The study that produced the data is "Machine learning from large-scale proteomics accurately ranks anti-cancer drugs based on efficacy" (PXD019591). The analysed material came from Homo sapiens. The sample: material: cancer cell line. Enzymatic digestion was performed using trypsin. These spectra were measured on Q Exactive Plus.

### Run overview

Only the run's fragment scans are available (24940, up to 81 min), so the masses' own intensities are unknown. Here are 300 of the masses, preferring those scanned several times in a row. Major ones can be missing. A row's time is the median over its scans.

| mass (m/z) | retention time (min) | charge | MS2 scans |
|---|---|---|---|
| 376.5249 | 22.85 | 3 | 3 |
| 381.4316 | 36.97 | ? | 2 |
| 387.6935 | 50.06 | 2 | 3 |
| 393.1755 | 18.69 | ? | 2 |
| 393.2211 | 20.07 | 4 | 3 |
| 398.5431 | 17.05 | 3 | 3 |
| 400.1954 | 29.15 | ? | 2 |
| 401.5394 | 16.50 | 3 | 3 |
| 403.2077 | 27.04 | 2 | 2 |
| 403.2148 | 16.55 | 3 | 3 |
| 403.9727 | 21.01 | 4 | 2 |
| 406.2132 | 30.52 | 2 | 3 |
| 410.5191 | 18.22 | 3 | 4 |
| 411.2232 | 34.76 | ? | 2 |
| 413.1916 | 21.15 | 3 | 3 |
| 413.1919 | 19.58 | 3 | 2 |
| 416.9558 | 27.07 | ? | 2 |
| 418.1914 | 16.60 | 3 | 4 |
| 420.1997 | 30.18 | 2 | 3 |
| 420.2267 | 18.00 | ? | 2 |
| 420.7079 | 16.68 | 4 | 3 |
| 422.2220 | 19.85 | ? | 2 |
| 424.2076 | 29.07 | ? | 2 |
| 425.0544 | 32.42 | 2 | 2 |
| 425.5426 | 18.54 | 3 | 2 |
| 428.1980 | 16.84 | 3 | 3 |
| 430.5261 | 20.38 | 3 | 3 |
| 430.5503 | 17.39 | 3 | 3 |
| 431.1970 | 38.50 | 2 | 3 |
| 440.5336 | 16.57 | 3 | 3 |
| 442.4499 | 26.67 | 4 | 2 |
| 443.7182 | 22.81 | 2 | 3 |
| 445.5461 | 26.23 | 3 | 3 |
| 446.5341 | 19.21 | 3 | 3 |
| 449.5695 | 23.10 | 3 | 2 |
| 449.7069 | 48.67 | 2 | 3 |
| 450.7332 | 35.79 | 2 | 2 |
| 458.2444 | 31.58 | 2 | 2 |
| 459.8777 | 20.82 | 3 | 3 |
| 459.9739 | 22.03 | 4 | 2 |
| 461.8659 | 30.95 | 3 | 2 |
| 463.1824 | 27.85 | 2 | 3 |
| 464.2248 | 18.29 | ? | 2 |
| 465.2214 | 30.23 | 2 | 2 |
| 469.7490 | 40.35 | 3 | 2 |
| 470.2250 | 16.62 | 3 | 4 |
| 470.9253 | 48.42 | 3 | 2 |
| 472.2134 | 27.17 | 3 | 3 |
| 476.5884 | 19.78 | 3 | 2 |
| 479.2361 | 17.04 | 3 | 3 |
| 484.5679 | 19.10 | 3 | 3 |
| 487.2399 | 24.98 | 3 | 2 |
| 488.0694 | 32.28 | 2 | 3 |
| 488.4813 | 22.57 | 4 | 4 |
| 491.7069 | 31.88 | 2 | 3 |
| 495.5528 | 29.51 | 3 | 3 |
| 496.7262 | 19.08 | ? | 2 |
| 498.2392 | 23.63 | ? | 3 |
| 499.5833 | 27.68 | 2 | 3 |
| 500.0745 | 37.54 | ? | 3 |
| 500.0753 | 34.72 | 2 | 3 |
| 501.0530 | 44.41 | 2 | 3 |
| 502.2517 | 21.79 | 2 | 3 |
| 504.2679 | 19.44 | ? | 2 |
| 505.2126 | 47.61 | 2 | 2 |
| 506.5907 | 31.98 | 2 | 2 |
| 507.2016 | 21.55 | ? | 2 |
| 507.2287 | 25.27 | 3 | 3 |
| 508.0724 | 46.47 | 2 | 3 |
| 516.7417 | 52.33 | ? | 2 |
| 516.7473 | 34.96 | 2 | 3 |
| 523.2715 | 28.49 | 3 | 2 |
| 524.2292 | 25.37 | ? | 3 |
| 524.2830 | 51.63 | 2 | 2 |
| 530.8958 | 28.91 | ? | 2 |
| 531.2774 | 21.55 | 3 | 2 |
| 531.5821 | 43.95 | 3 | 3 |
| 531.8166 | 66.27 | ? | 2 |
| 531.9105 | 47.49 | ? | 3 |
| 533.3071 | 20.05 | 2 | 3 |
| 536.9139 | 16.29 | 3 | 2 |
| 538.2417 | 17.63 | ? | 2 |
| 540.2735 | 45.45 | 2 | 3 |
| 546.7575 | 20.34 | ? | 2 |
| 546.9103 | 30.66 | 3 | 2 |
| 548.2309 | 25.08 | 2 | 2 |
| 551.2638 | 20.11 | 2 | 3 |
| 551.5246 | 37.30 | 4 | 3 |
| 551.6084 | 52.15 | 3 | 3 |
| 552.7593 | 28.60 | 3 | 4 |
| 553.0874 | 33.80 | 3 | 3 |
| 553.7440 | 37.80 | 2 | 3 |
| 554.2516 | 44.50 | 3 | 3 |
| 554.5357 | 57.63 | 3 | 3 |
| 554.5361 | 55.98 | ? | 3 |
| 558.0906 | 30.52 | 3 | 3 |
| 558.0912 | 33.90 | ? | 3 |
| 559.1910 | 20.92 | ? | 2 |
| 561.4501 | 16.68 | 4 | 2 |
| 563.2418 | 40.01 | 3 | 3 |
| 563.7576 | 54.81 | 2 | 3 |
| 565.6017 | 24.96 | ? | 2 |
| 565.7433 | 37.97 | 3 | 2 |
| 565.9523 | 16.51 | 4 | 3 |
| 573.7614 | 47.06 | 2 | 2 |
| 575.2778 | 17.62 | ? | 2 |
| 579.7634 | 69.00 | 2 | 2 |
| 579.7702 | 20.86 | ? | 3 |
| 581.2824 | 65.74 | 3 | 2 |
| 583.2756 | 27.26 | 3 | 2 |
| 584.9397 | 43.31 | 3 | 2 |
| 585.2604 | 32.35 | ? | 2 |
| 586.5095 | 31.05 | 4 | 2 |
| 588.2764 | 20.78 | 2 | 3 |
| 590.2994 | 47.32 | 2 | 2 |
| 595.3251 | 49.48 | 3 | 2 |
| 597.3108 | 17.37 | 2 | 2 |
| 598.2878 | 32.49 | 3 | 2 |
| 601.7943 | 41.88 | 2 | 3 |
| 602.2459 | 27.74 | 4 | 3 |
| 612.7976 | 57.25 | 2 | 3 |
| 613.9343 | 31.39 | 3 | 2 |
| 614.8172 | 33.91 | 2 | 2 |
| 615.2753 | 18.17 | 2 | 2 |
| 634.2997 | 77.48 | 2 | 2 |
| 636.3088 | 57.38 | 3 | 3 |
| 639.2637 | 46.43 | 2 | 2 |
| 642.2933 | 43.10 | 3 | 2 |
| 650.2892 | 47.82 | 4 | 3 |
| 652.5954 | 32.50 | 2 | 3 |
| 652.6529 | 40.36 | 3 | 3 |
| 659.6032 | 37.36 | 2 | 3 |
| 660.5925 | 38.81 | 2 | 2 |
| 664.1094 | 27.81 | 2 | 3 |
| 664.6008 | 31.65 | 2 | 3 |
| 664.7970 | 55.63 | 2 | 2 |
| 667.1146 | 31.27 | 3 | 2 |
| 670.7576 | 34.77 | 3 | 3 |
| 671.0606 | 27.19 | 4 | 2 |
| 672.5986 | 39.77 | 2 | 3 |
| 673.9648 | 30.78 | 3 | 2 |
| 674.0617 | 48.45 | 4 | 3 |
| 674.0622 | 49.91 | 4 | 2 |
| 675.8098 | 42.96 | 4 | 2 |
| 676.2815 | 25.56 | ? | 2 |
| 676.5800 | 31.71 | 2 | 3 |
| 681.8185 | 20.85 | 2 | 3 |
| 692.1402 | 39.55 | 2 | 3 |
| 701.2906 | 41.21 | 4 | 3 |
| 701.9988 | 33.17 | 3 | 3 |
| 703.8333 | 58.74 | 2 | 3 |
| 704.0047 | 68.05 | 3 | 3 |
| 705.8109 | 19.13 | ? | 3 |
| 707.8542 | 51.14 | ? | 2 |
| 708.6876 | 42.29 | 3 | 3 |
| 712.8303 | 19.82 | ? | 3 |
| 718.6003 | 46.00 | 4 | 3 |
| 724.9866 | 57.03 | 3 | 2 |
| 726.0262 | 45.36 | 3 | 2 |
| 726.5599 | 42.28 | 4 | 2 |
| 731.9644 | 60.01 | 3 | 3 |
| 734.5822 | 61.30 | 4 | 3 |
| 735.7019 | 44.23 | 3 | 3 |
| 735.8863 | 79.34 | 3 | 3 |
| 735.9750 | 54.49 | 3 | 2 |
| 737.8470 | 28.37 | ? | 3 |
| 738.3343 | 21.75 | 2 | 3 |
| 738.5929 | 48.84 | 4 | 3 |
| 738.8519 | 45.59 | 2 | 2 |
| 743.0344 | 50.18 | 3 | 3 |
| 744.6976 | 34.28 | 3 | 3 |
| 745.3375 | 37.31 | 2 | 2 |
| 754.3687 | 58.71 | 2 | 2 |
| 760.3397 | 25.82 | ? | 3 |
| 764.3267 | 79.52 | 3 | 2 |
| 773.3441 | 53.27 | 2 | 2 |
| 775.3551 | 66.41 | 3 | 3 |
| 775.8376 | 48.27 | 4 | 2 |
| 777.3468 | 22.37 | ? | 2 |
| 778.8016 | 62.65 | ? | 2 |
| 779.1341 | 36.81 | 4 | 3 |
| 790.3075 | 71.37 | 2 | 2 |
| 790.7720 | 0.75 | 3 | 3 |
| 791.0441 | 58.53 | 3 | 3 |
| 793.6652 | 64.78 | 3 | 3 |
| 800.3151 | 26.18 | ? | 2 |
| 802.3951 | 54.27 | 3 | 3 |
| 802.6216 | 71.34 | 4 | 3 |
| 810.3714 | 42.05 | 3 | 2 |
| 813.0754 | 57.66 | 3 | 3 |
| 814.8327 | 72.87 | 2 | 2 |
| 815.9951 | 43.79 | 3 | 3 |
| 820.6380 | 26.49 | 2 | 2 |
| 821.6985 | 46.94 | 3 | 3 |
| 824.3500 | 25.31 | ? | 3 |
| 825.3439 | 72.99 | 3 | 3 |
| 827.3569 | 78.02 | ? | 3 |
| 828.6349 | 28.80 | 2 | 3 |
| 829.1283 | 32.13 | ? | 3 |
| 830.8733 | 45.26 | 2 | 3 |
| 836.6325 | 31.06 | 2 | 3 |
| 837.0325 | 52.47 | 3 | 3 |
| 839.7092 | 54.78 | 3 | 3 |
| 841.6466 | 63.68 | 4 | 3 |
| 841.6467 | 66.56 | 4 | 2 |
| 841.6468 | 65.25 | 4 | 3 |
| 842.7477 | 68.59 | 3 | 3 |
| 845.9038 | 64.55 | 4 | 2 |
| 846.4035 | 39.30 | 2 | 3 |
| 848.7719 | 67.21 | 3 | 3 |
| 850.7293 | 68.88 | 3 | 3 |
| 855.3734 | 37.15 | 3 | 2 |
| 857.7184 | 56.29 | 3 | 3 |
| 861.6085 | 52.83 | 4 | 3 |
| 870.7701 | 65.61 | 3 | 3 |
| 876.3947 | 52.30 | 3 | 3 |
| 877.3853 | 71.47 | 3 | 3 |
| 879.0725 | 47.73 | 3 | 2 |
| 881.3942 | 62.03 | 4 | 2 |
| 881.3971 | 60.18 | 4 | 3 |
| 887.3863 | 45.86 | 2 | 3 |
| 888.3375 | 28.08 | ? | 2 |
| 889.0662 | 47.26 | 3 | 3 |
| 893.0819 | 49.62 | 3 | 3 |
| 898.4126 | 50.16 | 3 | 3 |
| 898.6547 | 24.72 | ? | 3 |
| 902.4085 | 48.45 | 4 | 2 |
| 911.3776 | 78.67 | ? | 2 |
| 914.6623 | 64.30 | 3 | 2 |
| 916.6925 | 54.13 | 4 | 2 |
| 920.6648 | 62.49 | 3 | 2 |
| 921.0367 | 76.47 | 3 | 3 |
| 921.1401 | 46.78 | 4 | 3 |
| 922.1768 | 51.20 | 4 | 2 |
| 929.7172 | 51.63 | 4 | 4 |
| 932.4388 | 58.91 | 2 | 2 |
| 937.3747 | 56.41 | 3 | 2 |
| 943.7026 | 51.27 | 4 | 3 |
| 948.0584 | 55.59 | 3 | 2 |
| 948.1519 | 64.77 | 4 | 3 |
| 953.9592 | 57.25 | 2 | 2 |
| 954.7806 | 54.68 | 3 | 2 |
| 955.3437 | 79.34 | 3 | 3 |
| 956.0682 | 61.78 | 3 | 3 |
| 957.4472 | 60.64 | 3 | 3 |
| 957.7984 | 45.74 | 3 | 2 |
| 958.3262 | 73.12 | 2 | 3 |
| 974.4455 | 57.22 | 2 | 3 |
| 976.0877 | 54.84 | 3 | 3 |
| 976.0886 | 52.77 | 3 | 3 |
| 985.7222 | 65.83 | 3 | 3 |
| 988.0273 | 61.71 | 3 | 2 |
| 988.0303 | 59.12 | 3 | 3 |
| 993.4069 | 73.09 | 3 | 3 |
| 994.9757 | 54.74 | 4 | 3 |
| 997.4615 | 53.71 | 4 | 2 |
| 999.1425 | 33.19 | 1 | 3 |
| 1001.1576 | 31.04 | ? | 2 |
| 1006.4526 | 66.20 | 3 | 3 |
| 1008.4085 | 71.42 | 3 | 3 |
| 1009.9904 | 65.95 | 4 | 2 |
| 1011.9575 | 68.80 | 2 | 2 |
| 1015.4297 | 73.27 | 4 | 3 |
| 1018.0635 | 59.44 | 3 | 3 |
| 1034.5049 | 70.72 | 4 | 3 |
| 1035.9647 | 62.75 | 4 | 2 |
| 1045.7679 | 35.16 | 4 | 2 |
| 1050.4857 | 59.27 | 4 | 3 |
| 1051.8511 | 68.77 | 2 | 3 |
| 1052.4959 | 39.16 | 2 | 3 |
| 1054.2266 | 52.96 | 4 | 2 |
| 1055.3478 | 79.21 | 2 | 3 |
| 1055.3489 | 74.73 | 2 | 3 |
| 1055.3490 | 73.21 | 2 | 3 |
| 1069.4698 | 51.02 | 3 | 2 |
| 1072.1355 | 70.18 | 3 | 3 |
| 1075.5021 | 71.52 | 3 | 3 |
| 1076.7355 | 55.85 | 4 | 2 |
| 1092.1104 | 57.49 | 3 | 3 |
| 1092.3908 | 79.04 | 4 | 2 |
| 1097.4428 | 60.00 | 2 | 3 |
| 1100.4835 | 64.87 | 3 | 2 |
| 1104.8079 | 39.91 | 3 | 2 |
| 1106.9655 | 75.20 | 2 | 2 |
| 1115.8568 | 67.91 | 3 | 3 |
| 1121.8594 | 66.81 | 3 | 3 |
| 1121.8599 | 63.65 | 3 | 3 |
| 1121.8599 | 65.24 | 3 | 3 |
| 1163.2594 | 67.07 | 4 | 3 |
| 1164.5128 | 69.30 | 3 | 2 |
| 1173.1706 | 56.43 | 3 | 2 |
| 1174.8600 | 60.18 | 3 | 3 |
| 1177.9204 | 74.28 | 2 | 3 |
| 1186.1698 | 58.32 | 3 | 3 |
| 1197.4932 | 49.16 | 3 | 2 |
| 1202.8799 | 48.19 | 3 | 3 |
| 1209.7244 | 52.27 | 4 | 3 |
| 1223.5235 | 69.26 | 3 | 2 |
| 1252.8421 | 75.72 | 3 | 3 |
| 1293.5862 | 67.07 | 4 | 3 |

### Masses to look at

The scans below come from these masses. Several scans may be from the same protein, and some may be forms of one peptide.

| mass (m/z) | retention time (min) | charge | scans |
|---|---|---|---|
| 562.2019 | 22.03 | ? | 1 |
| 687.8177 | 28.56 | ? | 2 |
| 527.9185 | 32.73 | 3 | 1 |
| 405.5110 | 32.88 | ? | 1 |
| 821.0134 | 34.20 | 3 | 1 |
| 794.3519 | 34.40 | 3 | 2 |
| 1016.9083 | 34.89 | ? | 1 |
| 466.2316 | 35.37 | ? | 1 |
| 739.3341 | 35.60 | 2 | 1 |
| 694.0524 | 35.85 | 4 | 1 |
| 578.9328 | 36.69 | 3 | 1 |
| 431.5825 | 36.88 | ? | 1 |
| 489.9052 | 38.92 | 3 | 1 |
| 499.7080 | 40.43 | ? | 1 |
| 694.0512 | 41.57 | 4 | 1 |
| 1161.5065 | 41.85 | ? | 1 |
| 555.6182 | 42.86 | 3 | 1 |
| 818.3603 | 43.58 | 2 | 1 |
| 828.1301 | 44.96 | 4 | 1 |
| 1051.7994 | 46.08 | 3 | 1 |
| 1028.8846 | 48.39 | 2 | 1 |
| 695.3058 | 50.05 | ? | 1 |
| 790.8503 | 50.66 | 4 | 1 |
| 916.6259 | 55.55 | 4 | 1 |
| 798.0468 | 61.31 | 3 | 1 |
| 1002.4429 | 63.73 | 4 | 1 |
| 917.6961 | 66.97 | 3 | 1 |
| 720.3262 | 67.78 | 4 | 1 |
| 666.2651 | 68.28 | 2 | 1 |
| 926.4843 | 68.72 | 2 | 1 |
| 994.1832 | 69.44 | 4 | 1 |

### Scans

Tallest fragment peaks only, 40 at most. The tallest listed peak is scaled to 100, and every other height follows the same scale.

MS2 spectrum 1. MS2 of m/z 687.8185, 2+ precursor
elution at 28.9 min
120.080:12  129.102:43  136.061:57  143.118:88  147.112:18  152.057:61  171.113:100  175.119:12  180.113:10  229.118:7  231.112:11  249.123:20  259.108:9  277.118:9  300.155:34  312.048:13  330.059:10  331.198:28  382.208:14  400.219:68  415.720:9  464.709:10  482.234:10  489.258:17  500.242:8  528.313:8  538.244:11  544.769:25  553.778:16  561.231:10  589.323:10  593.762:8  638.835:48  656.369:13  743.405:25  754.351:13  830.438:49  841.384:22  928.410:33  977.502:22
Assigned peaks:
  147.11 y1+
  331.20 y3+
  754.35 y7+
  841.38 y8+
  928.41 y9+
  464.71 y9++
  538.24 y10++
  171.11 b2+
  300.16 b3+
  129.10 y1-H2O+
  400.22 y4-H3PO4+
  528.31 y5-H3PO4+
  656.37 y7-H3PO4+
  743.41 y8-H3PO4+
  830.44 y9-H3PO4+
  415.72 y9-H3PO4++
  977.50 y10-H3PO4+
  489.26 y10-H3PO4++
  553.78 y11-H3PO4++
  593.76 y11-H2O++
  143.12 a2+
  638.84 parent-H3PO4++
  229.12 internal VE
  249.12 internal EF-CO
  259.11 internal EF-H2O
  277.12 internal EF
  120.08 immonium F
Top candidate: AVEFSSGAKS[Phospho]PSK
ID confidence: 0.98
Alternative assignments: none

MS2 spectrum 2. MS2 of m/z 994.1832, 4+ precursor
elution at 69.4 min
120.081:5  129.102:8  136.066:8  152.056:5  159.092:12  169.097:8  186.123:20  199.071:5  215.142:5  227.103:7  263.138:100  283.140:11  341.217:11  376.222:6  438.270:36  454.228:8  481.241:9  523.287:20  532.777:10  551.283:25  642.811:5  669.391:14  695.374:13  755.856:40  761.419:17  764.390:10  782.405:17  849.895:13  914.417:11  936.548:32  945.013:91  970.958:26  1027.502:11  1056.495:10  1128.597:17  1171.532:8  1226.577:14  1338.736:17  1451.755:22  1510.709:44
Assigned peaks:
  454.23 y4+
  1056.50 y9+
  1171.53 y10+
  642.81 y11++
  1510.71 y13+
  755.86 y13++
  849.90 y15++
  914.42 y16++
  970.96 y17++
  1027.50 y18++
  129.10 y1-H2O+
  283.14 b3-H3PO4+
  186.12 a2+
Top candidate: NVS[Phospho]TGSAENEEKS[Phospho]EVQAIIESTPELDMDKDLSGYK
ID confidence: 0.25
Alternative assignments: NVS[Phospho]TGS[Phospho]AENEEKSEVQAIIESTPELDMDKDLSGYK (confidence 0.20); NVSTGS[Phospho]AENEEKS[Phospho]EVQAIIESTPELDMDKDLSGYK (confidence 0.15); NVS[Phospho]T[Phospho]GSAENEEKSEVQAIIESTPELDMDKDLSGYK (confidence 0.15); another sequence or form (confidence 0.25)
The peaks do not settle the modification site.

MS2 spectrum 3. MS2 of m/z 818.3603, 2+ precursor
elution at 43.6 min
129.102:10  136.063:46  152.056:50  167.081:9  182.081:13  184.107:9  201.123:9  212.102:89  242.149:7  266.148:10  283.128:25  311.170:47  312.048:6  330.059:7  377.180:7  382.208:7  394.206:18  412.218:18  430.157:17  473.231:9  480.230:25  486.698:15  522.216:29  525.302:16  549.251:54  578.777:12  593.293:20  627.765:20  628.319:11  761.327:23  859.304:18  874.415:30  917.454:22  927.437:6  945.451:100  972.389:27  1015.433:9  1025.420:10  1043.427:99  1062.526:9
Assigned peaks:
  182.08 y1+
  283.13 y2+
  593.29 y5+
  480.23 b4+
  859.30 b7+
  430.16 b7++
  972.39 b8+
  486.70 b8++
  1043.43 b9+
  522.22 b9++
  627.77 b11++
  549.25 b5-H3PO4+
  761.33 b7-H3PO4+
  874.42 b8-H3PO4+
  945.45 b9-H3PO4+
  1025.42 b9-H2O+
  473.23 b9-H3PO4++
  578.78 b11-H3PO4++
  1015.43 a9+
  184.11 internal PN-CO
  201.12 internal VT
  212.10 internal PN
  311.17 internal PNV
  382.21 internal APNV
  412.22 internal PNVT
Top candidate: ARHDS[Phospho]PDLAPNVTY
ID confidence: 0.99
Alternative assignments: none

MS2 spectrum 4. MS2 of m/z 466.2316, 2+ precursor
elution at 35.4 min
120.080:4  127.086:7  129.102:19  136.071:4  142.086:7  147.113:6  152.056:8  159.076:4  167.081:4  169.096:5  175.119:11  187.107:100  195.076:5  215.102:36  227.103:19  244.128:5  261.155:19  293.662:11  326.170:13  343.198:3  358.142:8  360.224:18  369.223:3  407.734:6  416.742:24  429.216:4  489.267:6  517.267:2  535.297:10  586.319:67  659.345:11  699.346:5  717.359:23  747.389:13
Assigned peaks:
  147.11 y1+
  261.16 y2+
  360.22 y3+
  489.27 y4+
  586.32 y5+
  293.66 y5++
  717.36 y6+
  215.10 b2+
  129.10 y1-H2O+
  244.13 y2-NH3+
  343.20 y3-NH3+
  699.35 y6-H2O+
  187.11 a2+
  227.10 internal PE
  326.17 internal PEV
  358.14 internal MPE
Top candidate: DVMPEVNK
ID confidence: 0.99
Alternative assignments: none

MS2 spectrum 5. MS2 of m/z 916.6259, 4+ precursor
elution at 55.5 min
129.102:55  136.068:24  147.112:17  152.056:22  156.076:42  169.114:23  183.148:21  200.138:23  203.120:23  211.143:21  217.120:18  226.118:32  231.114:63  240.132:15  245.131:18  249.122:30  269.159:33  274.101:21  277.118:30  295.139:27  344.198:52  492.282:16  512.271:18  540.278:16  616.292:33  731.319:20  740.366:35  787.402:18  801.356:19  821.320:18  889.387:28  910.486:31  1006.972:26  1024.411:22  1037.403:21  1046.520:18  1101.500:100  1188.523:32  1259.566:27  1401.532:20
Assigned peaks: -
Top candidate: no peptide assigned

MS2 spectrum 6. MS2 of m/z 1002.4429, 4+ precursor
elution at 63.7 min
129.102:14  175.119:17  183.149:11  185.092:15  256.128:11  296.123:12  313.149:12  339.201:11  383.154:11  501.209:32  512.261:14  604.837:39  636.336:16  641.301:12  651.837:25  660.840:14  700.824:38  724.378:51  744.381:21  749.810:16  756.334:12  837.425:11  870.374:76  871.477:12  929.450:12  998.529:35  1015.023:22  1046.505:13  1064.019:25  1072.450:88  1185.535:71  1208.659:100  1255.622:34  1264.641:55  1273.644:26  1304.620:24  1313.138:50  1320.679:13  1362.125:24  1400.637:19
Assigned peaks:
  175.12 y1+
  749.81 y13++
  512.26 b4+
  641.30 b5+
  756.33 b6+
  870.37 b7+
  501.21 b8++
  1072.45 b9+
  1185.54 b10+
  1400.64 y13-H3PO4+
  700.82 y13-H3PO4++
  929.45 y17-H3PO4++
  256.13 internal PTG
Top candidate: HNLFEDNMALPS[Phospho]ESVSSLTDLKPPTGS[Phospho]NQAS[Phospho]PARR
ID confidence: 0.15
Alternative assignments: HNLFEDNMALPSES[Phospho]VSSLTDLKPPTGS[Phospho]NQAS[Phospho]PARR (confidence 0.15); HNLFEDNMALPSESVS[Phospho]SLTDLKPPTGS[Phospho]NQAS[Phospho]PARR (confidence 0.15); HNLFEDNMALPSESVSS[Phospho]LTDLKPPTGS[Phospho]NQAS[Phospho]PARR (confidence 0.10); another sequence or form (confidence 0.45)
The peaks do not settle the modification site.

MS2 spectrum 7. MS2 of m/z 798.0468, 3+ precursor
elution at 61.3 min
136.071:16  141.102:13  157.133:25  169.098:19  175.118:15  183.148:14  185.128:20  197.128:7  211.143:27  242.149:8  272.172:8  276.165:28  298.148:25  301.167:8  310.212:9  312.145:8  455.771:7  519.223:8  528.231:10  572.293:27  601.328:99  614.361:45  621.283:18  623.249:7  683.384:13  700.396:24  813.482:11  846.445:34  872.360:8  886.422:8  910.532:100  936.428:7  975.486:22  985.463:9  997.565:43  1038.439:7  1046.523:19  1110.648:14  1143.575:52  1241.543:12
Assigned peaks:
  175.12 y1+
  276.17 y2+
  601.33 y5+
  301.17 y5++
  700.40 y6+
  813.48 y7+
  910.53 y8+
  455.77 y8++
  997.57 y9+
  1110.65 y10+
  242.15 b2+
  183.15 internal PL-CO
  197.13 internal VP
  211.14 internal PL
  310.21 internal PLV
Top candidate: QLMNQS[Phospho]QNEELSPLVPVETR
ID confidence: 0.90
Alternative assignments: none

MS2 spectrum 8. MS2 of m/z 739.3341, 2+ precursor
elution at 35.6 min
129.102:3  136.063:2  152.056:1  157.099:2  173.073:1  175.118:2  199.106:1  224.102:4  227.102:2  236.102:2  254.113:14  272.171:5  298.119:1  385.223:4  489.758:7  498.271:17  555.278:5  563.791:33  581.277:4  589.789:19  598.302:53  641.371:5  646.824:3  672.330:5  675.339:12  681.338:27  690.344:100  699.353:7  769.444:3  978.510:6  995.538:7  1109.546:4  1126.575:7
Assigned peaks:
  175.12 y1+
  272.17 y2+
  769.44 y6+
  385.22 y6++
  995.54 y8+
  498.27 y8++
  1126.58 y9+
  563.79 y9++
  978.51 y8-NH3+
  489.76 y8-NH3++
  1109.55 y9-NH3+
  555.28 y9-NH3++
  598.30 y10-H3PO4++
  646.82 y11-H3PO4++
  254.11 b3-H3PO4+
  157.10 a2+
  690.34 parent-H3PO4++
  199.11 internal PE-CO
  227.10 internal PE
Top candidate: SPS[Phospho]MPENLNRPR
ID confidence: 0.98
Alternative assignments: none

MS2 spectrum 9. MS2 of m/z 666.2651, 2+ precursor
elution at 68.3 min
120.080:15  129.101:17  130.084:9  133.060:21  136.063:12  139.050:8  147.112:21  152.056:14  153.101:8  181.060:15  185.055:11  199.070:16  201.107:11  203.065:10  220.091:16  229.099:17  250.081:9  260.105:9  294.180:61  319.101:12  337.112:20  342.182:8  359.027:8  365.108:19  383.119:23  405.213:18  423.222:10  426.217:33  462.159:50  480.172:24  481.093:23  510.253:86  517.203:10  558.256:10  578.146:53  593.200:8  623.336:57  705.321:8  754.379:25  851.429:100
Assigned peaks:
  147.11 y1+
  294.18 y2+
  423.22 y3+
  510.25 y4+
  623.34 y5+
  754.38 y6+
  851.43 y7+
  426.22 y7++
  199.07 b2+
  481.09 b4+
  578.15 b5+
  129.10 y1-H2O+
  130.08 y1-NH3+
  405.21 y3-H2O+
  181.06 b2-H2O+
  383.12 b4-H3PO4+
  480.17 b5-H3PO4+
  229.10 internal PM
  342.18 internal PML
  558.26 internal PMLSE
  705.32 internal PMLSEF
  120.08 immonium F
Top candidate: [Gln->pyro-Glu]-QSS[Phospho]DPMLSEFK
ID confidence: 0.90
Alternative assignments: [Gln->pyro-Glu]-QS[Phospho]SDPMLSEFK (confidence 0.05)
The peaks do not settle the modification site.

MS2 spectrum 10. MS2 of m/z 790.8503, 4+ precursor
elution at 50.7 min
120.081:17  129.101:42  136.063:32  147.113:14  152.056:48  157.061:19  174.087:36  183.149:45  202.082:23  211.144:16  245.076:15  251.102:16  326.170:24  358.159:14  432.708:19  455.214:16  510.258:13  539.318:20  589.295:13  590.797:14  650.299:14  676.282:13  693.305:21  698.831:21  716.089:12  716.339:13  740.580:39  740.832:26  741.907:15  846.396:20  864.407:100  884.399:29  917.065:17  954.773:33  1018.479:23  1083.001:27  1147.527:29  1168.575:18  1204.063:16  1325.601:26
Assigned peaks:
  147.11 y1+
  510.26 y4+
  864.41 y7+
  432.71 y7++
  590.80 y10++
  698.83 y12++
  917.07 y23+++
  954.77 y24+++
  740.58 y25++++
  202.08 b2+
  884.40 b23+++
  129.10 y1-H2O+
  846.40 y7-H2O+
  1018.48 y18-H3PO4++
  1083.00 y19-H3PO4++
  1147.53 y20-H3PO4++
  1204.06 y21-H3PO4++
  174.09 a2+
  183.15 internal PL-CO
  211.14 internal PL
  245.08 internal DE
  326.17 internal PLD
  358.16 internal LDE
  455.21 internal PLDE
  120.08 immonium F
  740.83 y25++++ isotope
Top candidate: NSPLDELEEGEIRS[Phospho]DSETSKPQESFEK
ID confidence: 0.80
Alternative assignments: NSPLDELEEGEIRSDS[Phospho]ETSKPQESFEK (confidence 0.10); another sequence or form (confidence 0.10)
The peaks do not settle the modification site.

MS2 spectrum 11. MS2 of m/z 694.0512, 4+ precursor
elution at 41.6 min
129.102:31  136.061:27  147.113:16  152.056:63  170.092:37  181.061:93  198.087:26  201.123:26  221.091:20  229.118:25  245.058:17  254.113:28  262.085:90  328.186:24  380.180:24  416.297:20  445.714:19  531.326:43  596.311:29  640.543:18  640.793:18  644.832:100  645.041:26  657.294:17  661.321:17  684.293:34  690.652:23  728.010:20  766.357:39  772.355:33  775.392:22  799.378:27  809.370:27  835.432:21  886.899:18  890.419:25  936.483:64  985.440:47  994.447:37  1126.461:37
Assigned peaks:
  147.11 y1+
  416.30 y3+
  531.33 y4+
  775.39 y6+
  890.42 y7+
  445.71 y7++
  262.09 b2+
  129.10 y1-H2O+
  886.90 y15-H3PO4++
  994.45 y17-H3PO4++
  198.09 b2-CH4SO+
  245.06 b2-NH3+
  328.19 internal VDL
Top candidate: NM[Oxidation]VDLVNTHHLHS[Phospho]SSDDEDDRLK
ID confidence: 0.40
Alternative assignments: NM[Oxidation]VDLVNTHHLHSS[Phospho]SDDEDDRLK (confidence 0.25); NM[Oxidation]VDLVNTHHLHSSS[Phospho]DDEDDRLK (confidence 0.20); another sequence or form (confidence 0.15)
The peaks do not settle the modification site.

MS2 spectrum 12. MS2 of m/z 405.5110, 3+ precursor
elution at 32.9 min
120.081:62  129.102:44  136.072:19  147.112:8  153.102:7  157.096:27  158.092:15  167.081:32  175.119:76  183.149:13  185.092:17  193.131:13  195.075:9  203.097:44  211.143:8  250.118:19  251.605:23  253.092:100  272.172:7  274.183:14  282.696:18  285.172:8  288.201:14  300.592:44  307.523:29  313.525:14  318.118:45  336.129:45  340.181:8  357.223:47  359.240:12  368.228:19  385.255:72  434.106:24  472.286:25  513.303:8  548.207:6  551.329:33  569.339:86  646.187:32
Assigned peaks:
  175.12 y1+
  288.20 y2+
  385.26 y3+
  193.13 y3++
  472.29 y4+
  569.34 y5+
  285.17 y5++
  253.09 b2+
  434.11 b3+
  646.19 b5+
  158.09 y1-NH3+
  368.23 y3-NH3+
  551.33 y5-H2O+
  336.13 b3-H3PO4+
  548.21 b5-H3PO4+
  157.10 internal PS-CO
  167.08 internal PS-H2O
  183.15 internal PL-CO
  185.09 internal PS
  211.14 internal PL
Top candidate: HDT[Phospho]PDPSPLR
ID confidence: 0.99
Alternative assignments: none

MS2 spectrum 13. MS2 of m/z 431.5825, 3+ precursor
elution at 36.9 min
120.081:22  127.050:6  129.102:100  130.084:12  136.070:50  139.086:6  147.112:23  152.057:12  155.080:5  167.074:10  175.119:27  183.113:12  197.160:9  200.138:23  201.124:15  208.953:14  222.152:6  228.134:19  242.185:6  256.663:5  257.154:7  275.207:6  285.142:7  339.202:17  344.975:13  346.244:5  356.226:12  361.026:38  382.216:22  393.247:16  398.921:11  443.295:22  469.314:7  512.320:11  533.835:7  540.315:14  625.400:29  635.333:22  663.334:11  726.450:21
Assigned peaks:
  147.11 y1+
  275.21 y2+
  346.24 y3+
  443.30 y4+
  222.15 y4++
  242.19 b2+
  356.23 b3+
  469.31 b4+
  129.10 y1-H2O+
  130.08 y1-NH3+
  512.32 y5-H3PO4+
  256.66 y5-H3PO4++
  625.40 y6-H3PO4+
  726.45 y7-H3PO4+
  533.84 y10-H3PO4++
  339.20 b3-NH3+
  398.92 parent-H3PO4+++
Top candidate: KLNLTLS[Phospho]PAKK
ID confidence: 0.99
Alternative assignments: none

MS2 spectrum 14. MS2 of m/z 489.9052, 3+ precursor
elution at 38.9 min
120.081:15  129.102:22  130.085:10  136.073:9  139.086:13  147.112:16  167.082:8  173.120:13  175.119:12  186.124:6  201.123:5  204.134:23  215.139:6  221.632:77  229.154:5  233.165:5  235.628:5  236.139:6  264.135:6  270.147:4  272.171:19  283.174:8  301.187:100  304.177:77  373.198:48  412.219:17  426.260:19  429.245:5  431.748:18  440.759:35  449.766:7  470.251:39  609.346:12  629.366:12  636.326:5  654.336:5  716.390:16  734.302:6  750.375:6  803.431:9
Assigned peaks:
  147.11 y1+
  204.13 y2+
  301.19 y3+
  429.25 y4+
  629.37 y6+
  716.39 y7+
  803.43 y8+
  304.18 b2+
  129.10 y1-H2O+
  130.09 y1-NH3+
  186.12 y2-H2O+
  283.17 y3-H2O+
  412.22 y4-NH3+
  373.20 b3-H3PO4+
  470.25 b4-H3PO4+
  235.63 b4-H3PO4++
  654.34 b6-H3PO4+
  734.30 b6-H2O+
  201.12 internal SL
  120.08 immonium F
Top candidate: RFS[Phospho]PPSSSLQPGK
ID confidence: 0.99
Alternative assignments: none

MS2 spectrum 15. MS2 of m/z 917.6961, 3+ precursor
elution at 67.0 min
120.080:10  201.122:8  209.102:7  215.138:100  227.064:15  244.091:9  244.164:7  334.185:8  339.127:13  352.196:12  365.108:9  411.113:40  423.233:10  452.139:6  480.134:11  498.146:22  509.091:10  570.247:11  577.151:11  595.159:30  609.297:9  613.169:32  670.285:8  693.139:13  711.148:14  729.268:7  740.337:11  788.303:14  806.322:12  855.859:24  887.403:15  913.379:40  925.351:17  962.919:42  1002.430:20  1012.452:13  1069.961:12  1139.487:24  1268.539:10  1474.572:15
Assigned peaks:
  215.14 y2+
  352.20 y3+
  423.23 y4+
  609.30 y6+
  740.34 y7+
  887.40 y8+
  1002.43 y9+
  1139.49 y10+
  570.25 y10++
  1268.54 y11+
  670.29 y12++
  913.38 y16++
  962.92 y17++
  1012.45 y18++
  1069.96 y19++
  244.09 b2+
  334.19 y3-H2O+
  227.06 b2-NH3+
  509.09 b4-NH3+
  711.15 b6-NH3+
  729.27 b7-H3PO4+
  209.10 internal AH
  120.08 immonium F
Top candidate: QDS[Phospho]DSDVVDIEEAEHDFMGEAHPV
ID confidence: 0.85
Alternative assignments: QDSDS[Phospho]DVVDIEEAEHDFMGEAHPV (confidence 0.15)
The peaks do not settle the modification site.

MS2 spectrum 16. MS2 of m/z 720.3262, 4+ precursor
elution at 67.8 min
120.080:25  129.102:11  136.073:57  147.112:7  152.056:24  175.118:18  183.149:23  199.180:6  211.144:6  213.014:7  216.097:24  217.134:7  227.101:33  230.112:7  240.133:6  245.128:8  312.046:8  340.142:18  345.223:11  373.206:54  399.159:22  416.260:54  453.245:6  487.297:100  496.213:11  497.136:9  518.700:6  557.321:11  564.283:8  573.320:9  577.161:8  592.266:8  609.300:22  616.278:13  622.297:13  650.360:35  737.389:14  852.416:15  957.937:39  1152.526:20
Assigned peaks:
  175.12 y1+
  345.22 y3+
  416.26 y4+
  487.30 y5+
  650.36 y6+
  737.39 y7+
  852.42 y8+
  1152.53 y11+
  957.94 y17++
  216.10 b2+
  497.14 b4+
  399.16 b4-H3PO4+
  496.21 b5-H3PO4+
  577.16 b5-NH3+
  609.30 b6-H3PO4+
  183.15 internal PI-CO
  211.14 internal PI
  217.13 internal PF-CO
  245.13 internal PF
  120.08 immonium F
  136.07 immonium Y
Top candidate: SQS[Phospho]NPILGSPFFSHFDGQDSYAAAVR
ID confidence: 0.85
Alternative assignments: S[Phospho]QSNPILGSPFFSHFDGQDSYAAAVR (confidence 0.10)
The peaks do not settle the modification site.

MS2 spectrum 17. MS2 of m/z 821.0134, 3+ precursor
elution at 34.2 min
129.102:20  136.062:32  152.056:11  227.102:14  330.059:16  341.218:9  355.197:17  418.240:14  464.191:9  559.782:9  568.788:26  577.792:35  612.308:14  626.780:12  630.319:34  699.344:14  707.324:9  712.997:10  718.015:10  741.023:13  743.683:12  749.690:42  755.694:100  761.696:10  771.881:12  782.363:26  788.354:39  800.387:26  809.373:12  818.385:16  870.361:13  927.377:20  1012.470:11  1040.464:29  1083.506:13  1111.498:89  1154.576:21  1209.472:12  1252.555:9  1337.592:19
Assigned peaks: -
Top candidate: unidentified

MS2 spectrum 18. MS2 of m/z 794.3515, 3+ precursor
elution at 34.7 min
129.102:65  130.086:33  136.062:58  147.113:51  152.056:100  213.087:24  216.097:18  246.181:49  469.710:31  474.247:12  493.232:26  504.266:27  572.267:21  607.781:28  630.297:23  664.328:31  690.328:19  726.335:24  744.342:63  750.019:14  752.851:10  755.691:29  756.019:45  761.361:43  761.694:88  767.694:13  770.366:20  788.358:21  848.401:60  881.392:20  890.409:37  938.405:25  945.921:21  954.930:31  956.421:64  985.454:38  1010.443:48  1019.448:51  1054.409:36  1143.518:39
Assigned peaks:
  147.11 y1+
  246.18 y2+
  504.27 y4+
  690.33 y6+
  761.36 y7+
  848.40 y8+
  985.45 y9+
  493.23 y9++
  1143.52 y11+
  572.27 y11++
  607.78 y12++
  664.33 y13++
  770.37 y15++
  474.25 b4+
  1054.41 b9+
  129.10 y1-H2O+
  130.09 y1-NH3+
  630.30 b6-H3PO4+
  744.34 b7-H3PO4+
  956.42 b9-H3PO4+
  890.41 b18-H3PO4++
  954.93 b19-H3PO4++
  1019.45 b20-H3PO4++
  761.69 parent-H3PO4+++
  788.36 parent-H2O+++
  213.09 internal PD
Top candidate: RVMSSS[Phospho]NPDLAGTHSAADEEVK
ID confidence: 0.50
Alternative assignments: RVMSS[Phospho]SNPDLAGTHSAADEEVK (confidence 0.45)
The peaks do not settle the modification site.

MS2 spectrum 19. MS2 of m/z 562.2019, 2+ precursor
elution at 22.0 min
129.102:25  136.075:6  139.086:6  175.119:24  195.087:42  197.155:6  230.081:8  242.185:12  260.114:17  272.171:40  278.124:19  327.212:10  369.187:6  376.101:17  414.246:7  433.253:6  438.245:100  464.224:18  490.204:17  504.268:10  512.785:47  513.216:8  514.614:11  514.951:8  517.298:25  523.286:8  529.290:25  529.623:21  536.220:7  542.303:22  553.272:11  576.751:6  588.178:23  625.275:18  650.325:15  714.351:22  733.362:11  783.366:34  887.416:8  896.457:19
Assigned peaks:
  175.12 y1+
  272.17 y2+
  536.22 y4+
  195.09 b2+
  376.10 b3+
  588.18 b5+
  438.25 y4-H3PO4+
  553.27 y5-H3PO4+
  650.33 y6-H3PO4+
  278.12 b3-H3PO4+
  490.20 b5-H3PO4+
  513.22 parent-H3PO4++
Top candidate: HGT[Phospho]PDPS[Phospho]PR
ID confidence: 0.99
Alternative assignments: none

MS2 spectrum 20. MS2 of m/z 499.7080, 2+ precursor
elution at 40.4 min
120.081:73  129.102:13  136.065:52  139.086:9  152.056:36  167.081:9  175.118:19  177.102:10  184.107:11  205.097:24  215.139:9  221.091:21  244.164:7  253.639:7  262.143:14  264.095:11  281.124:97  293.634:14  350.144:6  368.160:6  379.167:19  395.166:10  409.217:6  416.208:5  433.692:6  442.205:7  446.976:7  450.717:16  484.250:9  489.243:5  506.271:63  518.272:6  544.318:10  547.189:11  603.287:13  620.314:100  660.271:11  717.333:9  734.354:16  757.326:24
Assigned peaks:
  175.12 y1+
  409.22 y3+
  506.27 y4+
  253.64 y4++
  620.31 y5+
  734.35 y6+
  416.21 y7++
  489.24 y4-NH3+
  603.29 y5-NH3+
  717.33 y6-NH3+
  167.08 b2-H3PO4+
  281.12 b3-H3PO4+
  395.17 b4-H3PO4+
  450.72 parent-H3PO4++
  120.08 immonium F
Top candidate: S[Phospho]PNNPFSR
ID confidence: 0.99
Alternative assignments: none

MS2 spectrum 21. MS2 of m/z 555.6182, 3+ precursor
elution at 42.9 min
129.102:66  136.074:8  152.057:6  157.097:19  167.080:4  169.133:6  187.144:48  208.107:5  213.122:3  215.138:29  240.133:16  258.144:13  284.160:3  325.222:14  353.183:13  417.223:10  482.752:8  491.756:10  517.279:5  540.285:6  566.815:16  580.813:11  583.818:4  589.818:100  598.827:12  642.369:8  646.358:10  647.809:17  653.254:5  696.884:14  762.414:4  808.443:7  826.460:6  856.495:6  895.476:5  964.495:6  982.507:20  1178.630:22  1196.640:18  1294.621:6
Assigned peaks:
  215.14 y2+
  653.25 y6+
  1294.62 y11+
  647.81 y11++
  157.10 b2+
  258.14 b3+
  642.37 b12++
  284.16 y3-H3PO4+
  1196.64 y11-H3PO4+
  598.83 y11-H3PO4++
  240.13 b3-H2O+
  129.10 a2+
  417.22 internal PYR
  136.07 immonium Y
Top candidate: GVTIPYRPKPSSS[Phospho]PV
ID confidence: 0.80
Alternative assignments: GVTIPYRPKPSS[Phospho]SPV (confidence 0.05); another sequence or form (confidence 0.15)
The peaks do not settle the modification site.

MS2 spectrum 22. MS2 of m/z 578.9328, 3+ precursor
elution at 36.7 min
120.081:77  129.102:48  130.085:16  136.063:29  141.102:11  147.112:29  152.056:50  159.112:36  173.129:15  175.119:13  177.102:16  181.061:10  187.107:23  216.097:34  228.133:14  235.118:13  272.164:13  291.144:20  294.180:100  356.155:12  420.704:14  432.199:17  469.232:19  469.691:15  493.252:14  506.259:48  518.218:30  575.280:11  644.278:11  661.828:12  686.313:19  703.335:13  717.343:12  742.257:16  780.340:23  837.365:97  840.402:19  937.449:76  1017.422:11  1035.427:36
Assigned peaks:
  147.11 y1+
  294.18 y2+
  506.26 y4+
  469.69 y7++
  1035.43 y8+
  518.22 y8++
  187.11 b2+
  129.10 y1-H2O+
  130.09 y1-NH3+
  575.28 y5-H3PO4+
  703.34 y6-H3PO4+
  840.40 y7-H3PO4+
  420.70 y7-H3PO4++
  937.45 y8-H3PO4+
  1017.42 y8-H2O+
  469.23 y8-H3PO4++
  661.83 y12-H3PO4++
  159.11 a2+
  216.10 internal SQ
  228.13 internal LN
  235.12 internal PH
  742.26 internal PHQS[Phospho]PD
  120.08 immonium F
Top candidate: VSQSALNPHQS[Phospho]PDFK
ID confidence: 0.99
Alternative assignments: none

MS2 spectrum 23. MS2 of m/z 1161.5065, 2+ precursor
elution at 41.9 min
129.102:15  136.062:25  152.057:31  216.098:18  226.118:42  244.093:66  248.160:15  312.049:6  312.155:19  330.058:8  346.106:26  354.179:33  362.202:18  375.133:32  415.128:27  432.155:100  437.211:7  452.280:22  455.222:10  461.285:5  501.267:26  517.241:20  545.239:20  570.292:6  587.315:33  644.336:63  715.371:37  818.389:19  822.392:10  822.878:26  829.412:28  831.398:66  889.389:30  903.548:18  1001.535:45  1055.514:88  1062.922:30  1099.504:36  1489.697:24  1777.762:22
Assigned peaks:
  248.16 y2+
  362.20 y3+
  587.32 y5+
  644.34 y6+
  715.37 y7+
  829.41 y8+
  1055.51 y10+
  1777.76 y16+
  889.39 y16++
  244.09 b2+
  375.13 b3+
  432.16 b4+
  545.24 b5+
  129.10 y1-H2O+
  570.29 y5-NH3+
  415.13 b4-NH3+
  216.10 a2+
  517.24 a5+
  226.12 internal PQ
  354.18 internal PQQ
  455.22 internal PQQT
Top candidate: NEMGIPQQTTS[Phospho]PENAGPQNTK
ID confidence: 0.75
Alternative assignments: NEMGIPQQTT[Phospho]SPENAGPQNTK (confidence 0.10); NEMGIPQQT[Phospho]TSPENAGPQNTK (confidence 0.10)
The peaks do not settle the modification site.

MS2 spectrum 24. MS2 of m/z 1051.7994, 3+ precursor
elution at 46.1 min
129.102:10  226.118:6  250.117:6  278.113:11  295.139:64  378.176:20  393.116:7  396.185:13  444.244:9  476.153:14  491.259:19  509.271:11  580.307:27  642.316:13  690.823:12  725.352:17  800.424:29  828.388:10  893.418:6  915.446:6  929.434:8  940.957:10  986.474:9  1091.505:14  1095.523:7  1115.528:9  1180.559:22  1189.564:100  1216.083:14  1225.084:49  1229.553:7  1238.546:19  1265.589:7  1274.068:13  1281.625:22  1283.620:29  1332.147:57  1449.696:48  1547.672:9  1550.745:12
Assigned peaks:
  444.24 y4+
  800.42 y7+
  915.45 y8+
  1115.53 y10+
  1283.62 y12+
  642.32 y12++
  1547.67 y14+
  1238.55 y23++
  1274.07 y24++
  393.12 b3+
  129.10 y1-H2O+
  1449.70 y14-H3PO4+
  725.35 y14-H3PO4++
  1550.75 y15-H3PO4+
  940.96 y18-H3PO4++
  1091.51 y21-H3PO4++
  1189.56 y23-H3PO4++
  1229.55 y23-H2O++
  1225.08 y24-H3PO4++
  1281.63 y25-H3PO4++
  1332.15 y26-H3PO4++
  295.14 b3-H3PO4+
  396.19 b4-H3PO4+
  476.15 b4-H2O+
  509.27 b5-H3PO4+
  580.31 b6-H3PO4+
  226.12 internal PQ
Top candidate: S[Phospho]PQTLAPVGEDAMKTPS[Phospho]PAAEDAREPEAK
ID confidence: 0.90
Alternative assignments: none

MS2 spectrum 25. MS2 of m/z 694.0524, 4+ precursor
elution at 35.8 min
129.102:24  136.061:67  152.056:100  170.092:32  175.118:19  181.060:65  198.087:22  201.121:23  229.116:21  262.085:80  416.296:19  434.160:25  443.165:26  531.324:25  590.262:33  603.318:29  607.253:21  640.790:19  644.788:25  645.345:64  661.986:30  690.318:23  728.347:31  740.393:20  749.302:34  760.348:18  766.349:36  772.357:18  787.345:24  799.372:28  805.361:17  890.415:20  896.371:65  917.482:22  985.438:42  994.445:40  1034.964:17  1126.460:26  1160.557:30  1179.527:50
Assigned peaks:
  416.30 y3+
  531.32 y4+
  890.42 y7+
  1179.53 y10+
  590.26 y10++
  262.09 b2+
  129.10 y1-H2O+
  994.45 y17-H3PO4++
  198.09 b2-CH4SO+
Top candidate: NM[Oxidation]VDLVNT[Phospho]HHLHSSSDDEDDRLK
ID confidence: 0.40
Alternative assignments: NM[Oxidation]VDLVNTHHLHS[Phospho]SSDDEDDRLK (confidence 0.35); NM[Oxidation]VDLVNTHHLHSS[Phospho]SDDEDDRLK (confidence 0.10); NM[Oxidation]VDLVNTHHLHSSS[Phospho]DDEDDRLK (confidence 0.05)
The peaks do not settle the modification site.

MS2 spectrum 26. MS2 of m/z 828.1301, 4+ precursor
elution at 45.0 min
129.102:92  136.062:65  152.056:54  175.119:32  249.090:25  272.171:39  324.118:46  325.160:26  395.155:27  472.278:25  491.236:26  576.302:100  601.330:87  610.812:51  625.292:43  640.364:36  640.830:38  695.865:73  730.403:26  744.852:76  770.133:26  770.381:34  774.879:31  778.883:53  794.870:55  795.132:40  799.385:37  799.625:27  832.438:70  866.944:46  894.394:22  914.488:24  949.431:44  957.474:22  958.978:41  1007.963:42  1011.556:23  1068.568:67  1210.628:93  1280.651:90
Assigned peaks:
  175.12 y1+
  601.33 y5+
  914.49 y8+
  1011.56 y9+
  1068.57 y10+
  1280.65 y12+
  640.83 y12++
  832.44 y16++
  1007.96 y19++
  695.87 y13-H2O++
  866.94 y17-H3PO4++
  958.98 y19-H3PO4++
  325.16 b3-NH3+
Top candidate: QGRPS[Phospho]PTS[Phospho]PVKPSS[Phospho]PASKPDGPAELPLTDR
ID confidence: 0.60
Alternative assignments: QGRPSPT[Phospho]S[Phospho]PVKPSS[Phospho]PASKPDGPAELPLTDR (confidence 0.10); QGRPS[Phospho]PT[Phospho]SPVKPSS[Phospho]PASKPDGPAELPLTDR (confidence 0.05); another sequence or form (confidence 0.25)
The peaks do not settle the modification site.

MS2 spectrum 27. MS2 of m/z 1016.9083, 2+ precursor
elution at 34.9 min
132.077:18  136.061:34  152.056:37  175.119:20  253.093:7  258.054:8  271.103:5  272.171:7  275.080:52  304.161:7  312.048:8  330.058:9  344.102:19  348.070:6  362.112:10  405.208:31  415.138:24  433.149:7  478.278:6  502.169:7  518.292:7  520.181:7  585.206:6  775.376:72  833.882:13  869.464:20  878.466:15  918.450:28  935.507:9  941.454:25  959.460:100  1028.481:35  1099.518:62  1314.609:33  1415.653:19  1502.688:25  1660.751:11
Assigned peaks:
  175.12 y1+
  304.16 y2+
  405.21 y3+
  518.29 y4+
  775.38 y6+
  959.46 y8+
  275.08 b2+
  362.11 b3+
  433.15 b4+
  520.18 b5+
  941.45 y8-H2O+
  1028.48 y9-H3PO4+
  1099.52 y10-H3PO4+
  1314.61 y12-H3PO4+
  1415.65 y13-H3PO4+
  1502.69 y14-H3PO4+
  1660.75 y16-H3PO4+
  258.05 b2-NH3+
  344.10 b3-H2O+
  415.14 b4-H2O+
  502.17 b5-H2O+
Top candidate: NC[Carbamidomethyl]SASTSQAS[Phospho]PSPC[Carbamidomethyl]ITER
ID confidence: 0.95
Alternative assignments: none

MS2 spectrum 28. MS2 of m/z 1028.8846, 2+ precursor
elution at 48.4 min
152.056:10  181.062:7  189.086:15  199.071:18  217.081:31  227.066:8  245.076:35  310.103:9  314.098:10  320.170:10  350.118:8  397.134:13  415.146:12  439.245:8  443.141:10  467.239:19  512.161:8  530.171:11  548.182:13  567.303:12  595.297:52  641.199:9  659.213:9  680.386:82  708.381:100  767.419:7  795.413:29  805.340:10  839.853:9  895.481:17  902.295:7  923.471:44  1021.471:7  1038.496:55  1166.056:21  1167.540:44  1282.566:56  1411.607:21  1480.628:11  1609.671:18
Assigned peaks:
  350.12 y3+
  320.17 b2+
  467.24 b3+
  595.30 b4+
  708.38 b5+
  795.41 b6+
  923.47 b7+
  1038.50 b8+
  1167.54 b9+
  1282.57 b10+
  1411.61 b11+
  245.08 y2-H2O+
  548.18 y5-H3PO4+
  1021.47 b8-NH3+
  1480.63 b12-H3PO4+
  1609.67 b13-H3PO4+
  805.34 b13-H3PO4++
  439.25 a3+
  567.30 a4+
  680.39 a5+
  767.42 a6+
  895.48 a7+
  189.09 internal ES-CO
  199.07 internal ES-H2O
  217.08 internal ES
Top candidate: RYFQISQDEDES[Phospho]ESED
ID confidence: 0.98
Alternative assignments: none

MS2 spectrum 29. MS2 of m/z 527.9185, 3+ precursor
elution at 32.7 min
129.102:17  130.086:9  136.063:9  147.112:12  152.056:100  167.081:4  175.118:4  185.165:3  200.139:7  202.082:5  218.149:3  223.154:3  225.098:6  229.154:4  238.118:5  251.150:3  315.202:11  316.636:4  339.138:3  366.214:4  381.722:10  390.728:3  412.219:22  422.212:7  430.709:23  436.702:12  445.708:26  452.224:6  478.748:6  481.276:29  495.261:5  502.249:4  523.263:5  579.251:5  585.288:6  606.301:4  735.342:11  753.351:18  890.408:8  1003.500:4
Assigned peaks:
  147.11 y1+
  218.15 y2+
  315.20 y3+
  579.25 y5+
  225.10 b2+
  339.14 b3+
  452.22 b4+
  523.26 b5+
  753.35 b7+
  890.41 b8+
  445.71 b8++
  1003.50 b9+
  502.25 b9++
  129.10 y1-H2O+
  130.09 y1-NH3+
  200.14 y2-H2O+
  481.28 y5-H3PO4+
  366.21 y7-H3PO4++
  606.30 b6-H2O+
  735.34 b7-H2O+
  436.70 b8-H2O++
  585.29 b11-H3PO4++
  495.26 parent-H3PO4+++
  202.08 internal SN
  223.15 internal HI-CO
  251.15 internal HI
Top candidate: HSNIATEHIPS[Phospho]PAK
ID confidence: 0.99
Alternative assignments: none

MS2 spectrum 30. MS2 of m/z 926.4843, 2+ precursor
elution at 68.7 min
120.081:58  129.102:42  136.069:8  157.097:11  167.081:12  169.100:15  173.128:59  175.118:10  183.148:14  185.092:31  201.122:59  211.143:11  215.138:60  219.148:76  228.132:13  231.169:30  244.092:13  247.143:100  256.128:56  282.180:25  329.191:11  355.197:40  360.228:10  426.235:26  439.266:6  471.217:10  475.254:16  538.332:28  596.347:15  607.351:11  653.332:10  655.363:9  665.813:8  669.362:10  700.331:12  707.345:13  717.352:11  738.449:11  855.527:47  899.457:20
Assigned peaks:
  231.17 y2+
  855.53 y9+
  247.14 b2+
  360.23 b3+
  475.25 b4+
  717.35 b6+
  700.33 b6-NH3+
  899.46 b8-H3PO4+
  669.36 b13-H3PO4++
  219.15 a2+
  439.27 internal PGKGV
  471.22 internal IDQN
  538.33 internal PGKGVV
  120.08 immonium F
Top candidate: VFIDQNLS[Phospho]PGKGVVSLV
ID confidence: 0.90
Alternative assignments: none

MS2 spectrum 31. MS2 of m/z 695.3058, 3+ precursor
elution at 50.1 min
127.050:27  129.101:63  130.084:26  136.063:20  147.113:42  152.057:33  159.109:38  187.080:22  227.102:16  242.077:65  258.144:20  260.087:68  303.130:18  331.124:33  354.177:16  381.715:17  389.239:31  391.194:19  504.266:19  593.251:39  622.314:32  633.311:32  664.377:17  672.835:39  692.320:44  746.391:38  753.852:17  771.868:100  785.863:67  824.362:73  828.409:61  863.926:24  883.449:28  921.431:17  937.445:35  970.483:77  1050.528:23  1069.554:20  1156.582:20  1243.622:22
Assigned peaks:
  147.11 y1+
  389.24 y3+
  504.27 y4+
  633.31 y5+
  746.39 y6+
  883.45 y7+
  970.48 y8+
  1069.55 y9+
  1156.58 y10+
  1243.62 y11+
  622.31 y11++
  672.84 y12++
  260.09 b3+
  331.12 b4+
  129.10 y1-H2O+
  130.08 y1-NH3+
  258.14 y2-H2O+
  771.87 y14-H3PO4++
  828.41 y15-H3PO4++
  863.93 y16-H3PO4++
  127.05 b2-H2O+
  242.08 b3-H2O+
  303.13 a4+
Top candidate: GSDALS[Phospho]ETSSVSHIEDLEK
ID confidence: 0.99
Alternative assignments: none

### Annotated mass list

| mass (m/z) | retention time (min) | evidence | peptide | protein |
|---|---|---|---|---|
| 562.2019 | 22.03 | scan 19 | HGT[Phospho]PDPS[Phospho]PR | BUD13 |
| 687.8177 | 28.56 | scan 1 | AVEFSSGAKS[Phospho]PSK | APC |
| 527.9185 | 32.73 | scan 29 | HSNIATEHIPS[Phospho]PAK | HMGCS1 |
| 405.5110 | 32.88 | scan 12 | HDT[Phospho]PDPSPLR | BUD13 |
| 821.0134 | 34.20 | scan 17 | not assigned | - |
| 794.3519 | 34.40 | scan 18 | RVMSSS[Phospho]NPDLAGTHSAADEEVK (site uncertain) | DOCK8 |
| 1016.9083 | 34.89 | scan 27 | NC[Carbamidomethyl]SASTSQAS[Phospho]PSPC[Carbamidomethyl]ITER | a variant or close relative of ARL6IP4 |
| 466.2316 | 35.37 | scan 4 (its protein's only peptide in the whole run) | DVMPEVNK | GPI (rests on one peptide) |
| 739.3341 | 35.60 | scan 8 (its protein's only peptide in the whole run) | SPS[Phospho]MPENLNRPR | CDC25C (rests on one peptide) |
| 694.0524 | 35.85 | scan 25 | NM[Oxidation]VDLVNT[Phospho]HHLHSSSDDEDDRLK (site uncertain) | PPP6R1 |
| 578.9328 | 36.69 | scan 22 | VSQSALNPHQS[Phospho]PDFK | MAP3K20 |
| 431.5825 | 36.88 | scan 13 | KLNLTLS[Phospho]PAKK | CASP8AP2 |
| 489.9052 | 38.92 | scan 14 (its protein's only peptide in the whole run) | RFS[Phospho]PPSSSLQPGK | RUNX2 (rests on one peptide) |
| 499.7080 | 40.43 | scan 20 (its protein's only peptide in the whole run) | S[Phospho]PNNPFSR | TTF2 (rests on one peptide) |
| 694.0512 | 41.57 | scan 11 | NM[Oxidation]VDLVNTHHLHS[Phospho]SSDDEDDRLK (site uncertain) | PPP6R1 |
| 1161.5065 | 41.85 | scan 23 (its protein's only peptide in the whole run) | NEMGIPQQTTS[Phospho]PENAGPQNTK (site uncertain) | DLGAP5 (rests on one peptide) |
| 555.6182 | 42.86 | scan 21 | GVTIPYRPKPSSS[Phospho]PV (site uncertain) | PCBP2 |
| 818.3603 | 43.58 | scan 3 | ARHDS[Phospho]PDLAPNVTY | BUD13 |
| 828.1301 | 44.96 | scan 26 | QGRPS[Phospho]PTS[Phospho]PVKPSS[Phospho]PASKPDGPAELPLTDR (uncertain) | RAPGEF1, if the peptide is right |
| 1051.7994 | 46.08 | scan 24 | S[Phospho]PQTLAPVGEDAMKTPS[Phospho]PAAEDAREPEAK | SYMPK |
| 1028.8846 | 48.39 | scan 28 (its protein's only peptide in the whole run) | RYFQISQDEDES[Phospho]ESED | RPL22L1 (rests on one peptide) |
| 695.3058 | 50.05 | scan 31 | GSDALS[Phospho]ETSSVSHIEDLEK | PDXDC1 |
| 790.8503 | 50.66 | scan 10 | NSPLDELEEGEIRS[Phospho]DSETSKPQESFEK (site uncertain) | CASP8AP2 |
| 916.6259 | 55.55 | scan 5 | not assigned | - |
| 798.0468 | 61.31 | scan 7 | QLMNQS[Phospho]QNEELSPLVPVETR | CEP97 |
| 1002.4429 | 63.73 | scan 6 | HNLFEDNMALPS[Phospho]ESVSSLTDLKPPTGS[Phospho]NQAS[Phospho]PARR (only a guess) | NIBAN1, if the peptide is right |
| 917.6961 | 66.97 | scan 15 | QDS[Phospho]DSDVVDIEEAEHDFMGEAHPV (site uncertain) | CAMSAP1 |
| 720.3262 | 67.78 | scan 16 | SQS[Phospho]NPILGSPFFSHFDGQDSYAAAVR (site uncertain) | MAP3K20 |
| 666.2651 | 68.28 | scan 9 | [Gln->pyro-Glu]-QSS[Phospho]DPMLSEFK (site uncertain) | ARHGEF1 |
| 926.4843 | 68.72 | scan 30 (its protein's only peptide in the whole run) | VFIDQNLS[Phospho]PGKGVVSLV | TFDP1 (rests on one peptide) |
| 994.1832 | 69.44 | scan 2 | NVS[Phospho]TGSAENEEKS[Phospho]EVQAIIESTPELDMDKDLSGYK (only a guess) | SPAG9, if the peptide is right |

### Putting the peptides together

- Scans 3, 12 and 19: 3 peptides of BUD13 homolog (BUD13, Q9BRD0). These scans cover residues 133-141, 157-166 and 267-280 of its 619 residues.
- Scans 10 and 13: 2 peptides of CASP8-associated protein 2 (CASP8AP2, Q9UKL3). These scans cover residues 561-571 and 927-953 of its 1982 residues.
- Scans 16 and 22: 2 peptides of Mitogen-activated protein kinase kinase kinase 20 (MAP3K20, Q9NYL2). These scans cover residues 591-616 and 717-731 of its 800 residues.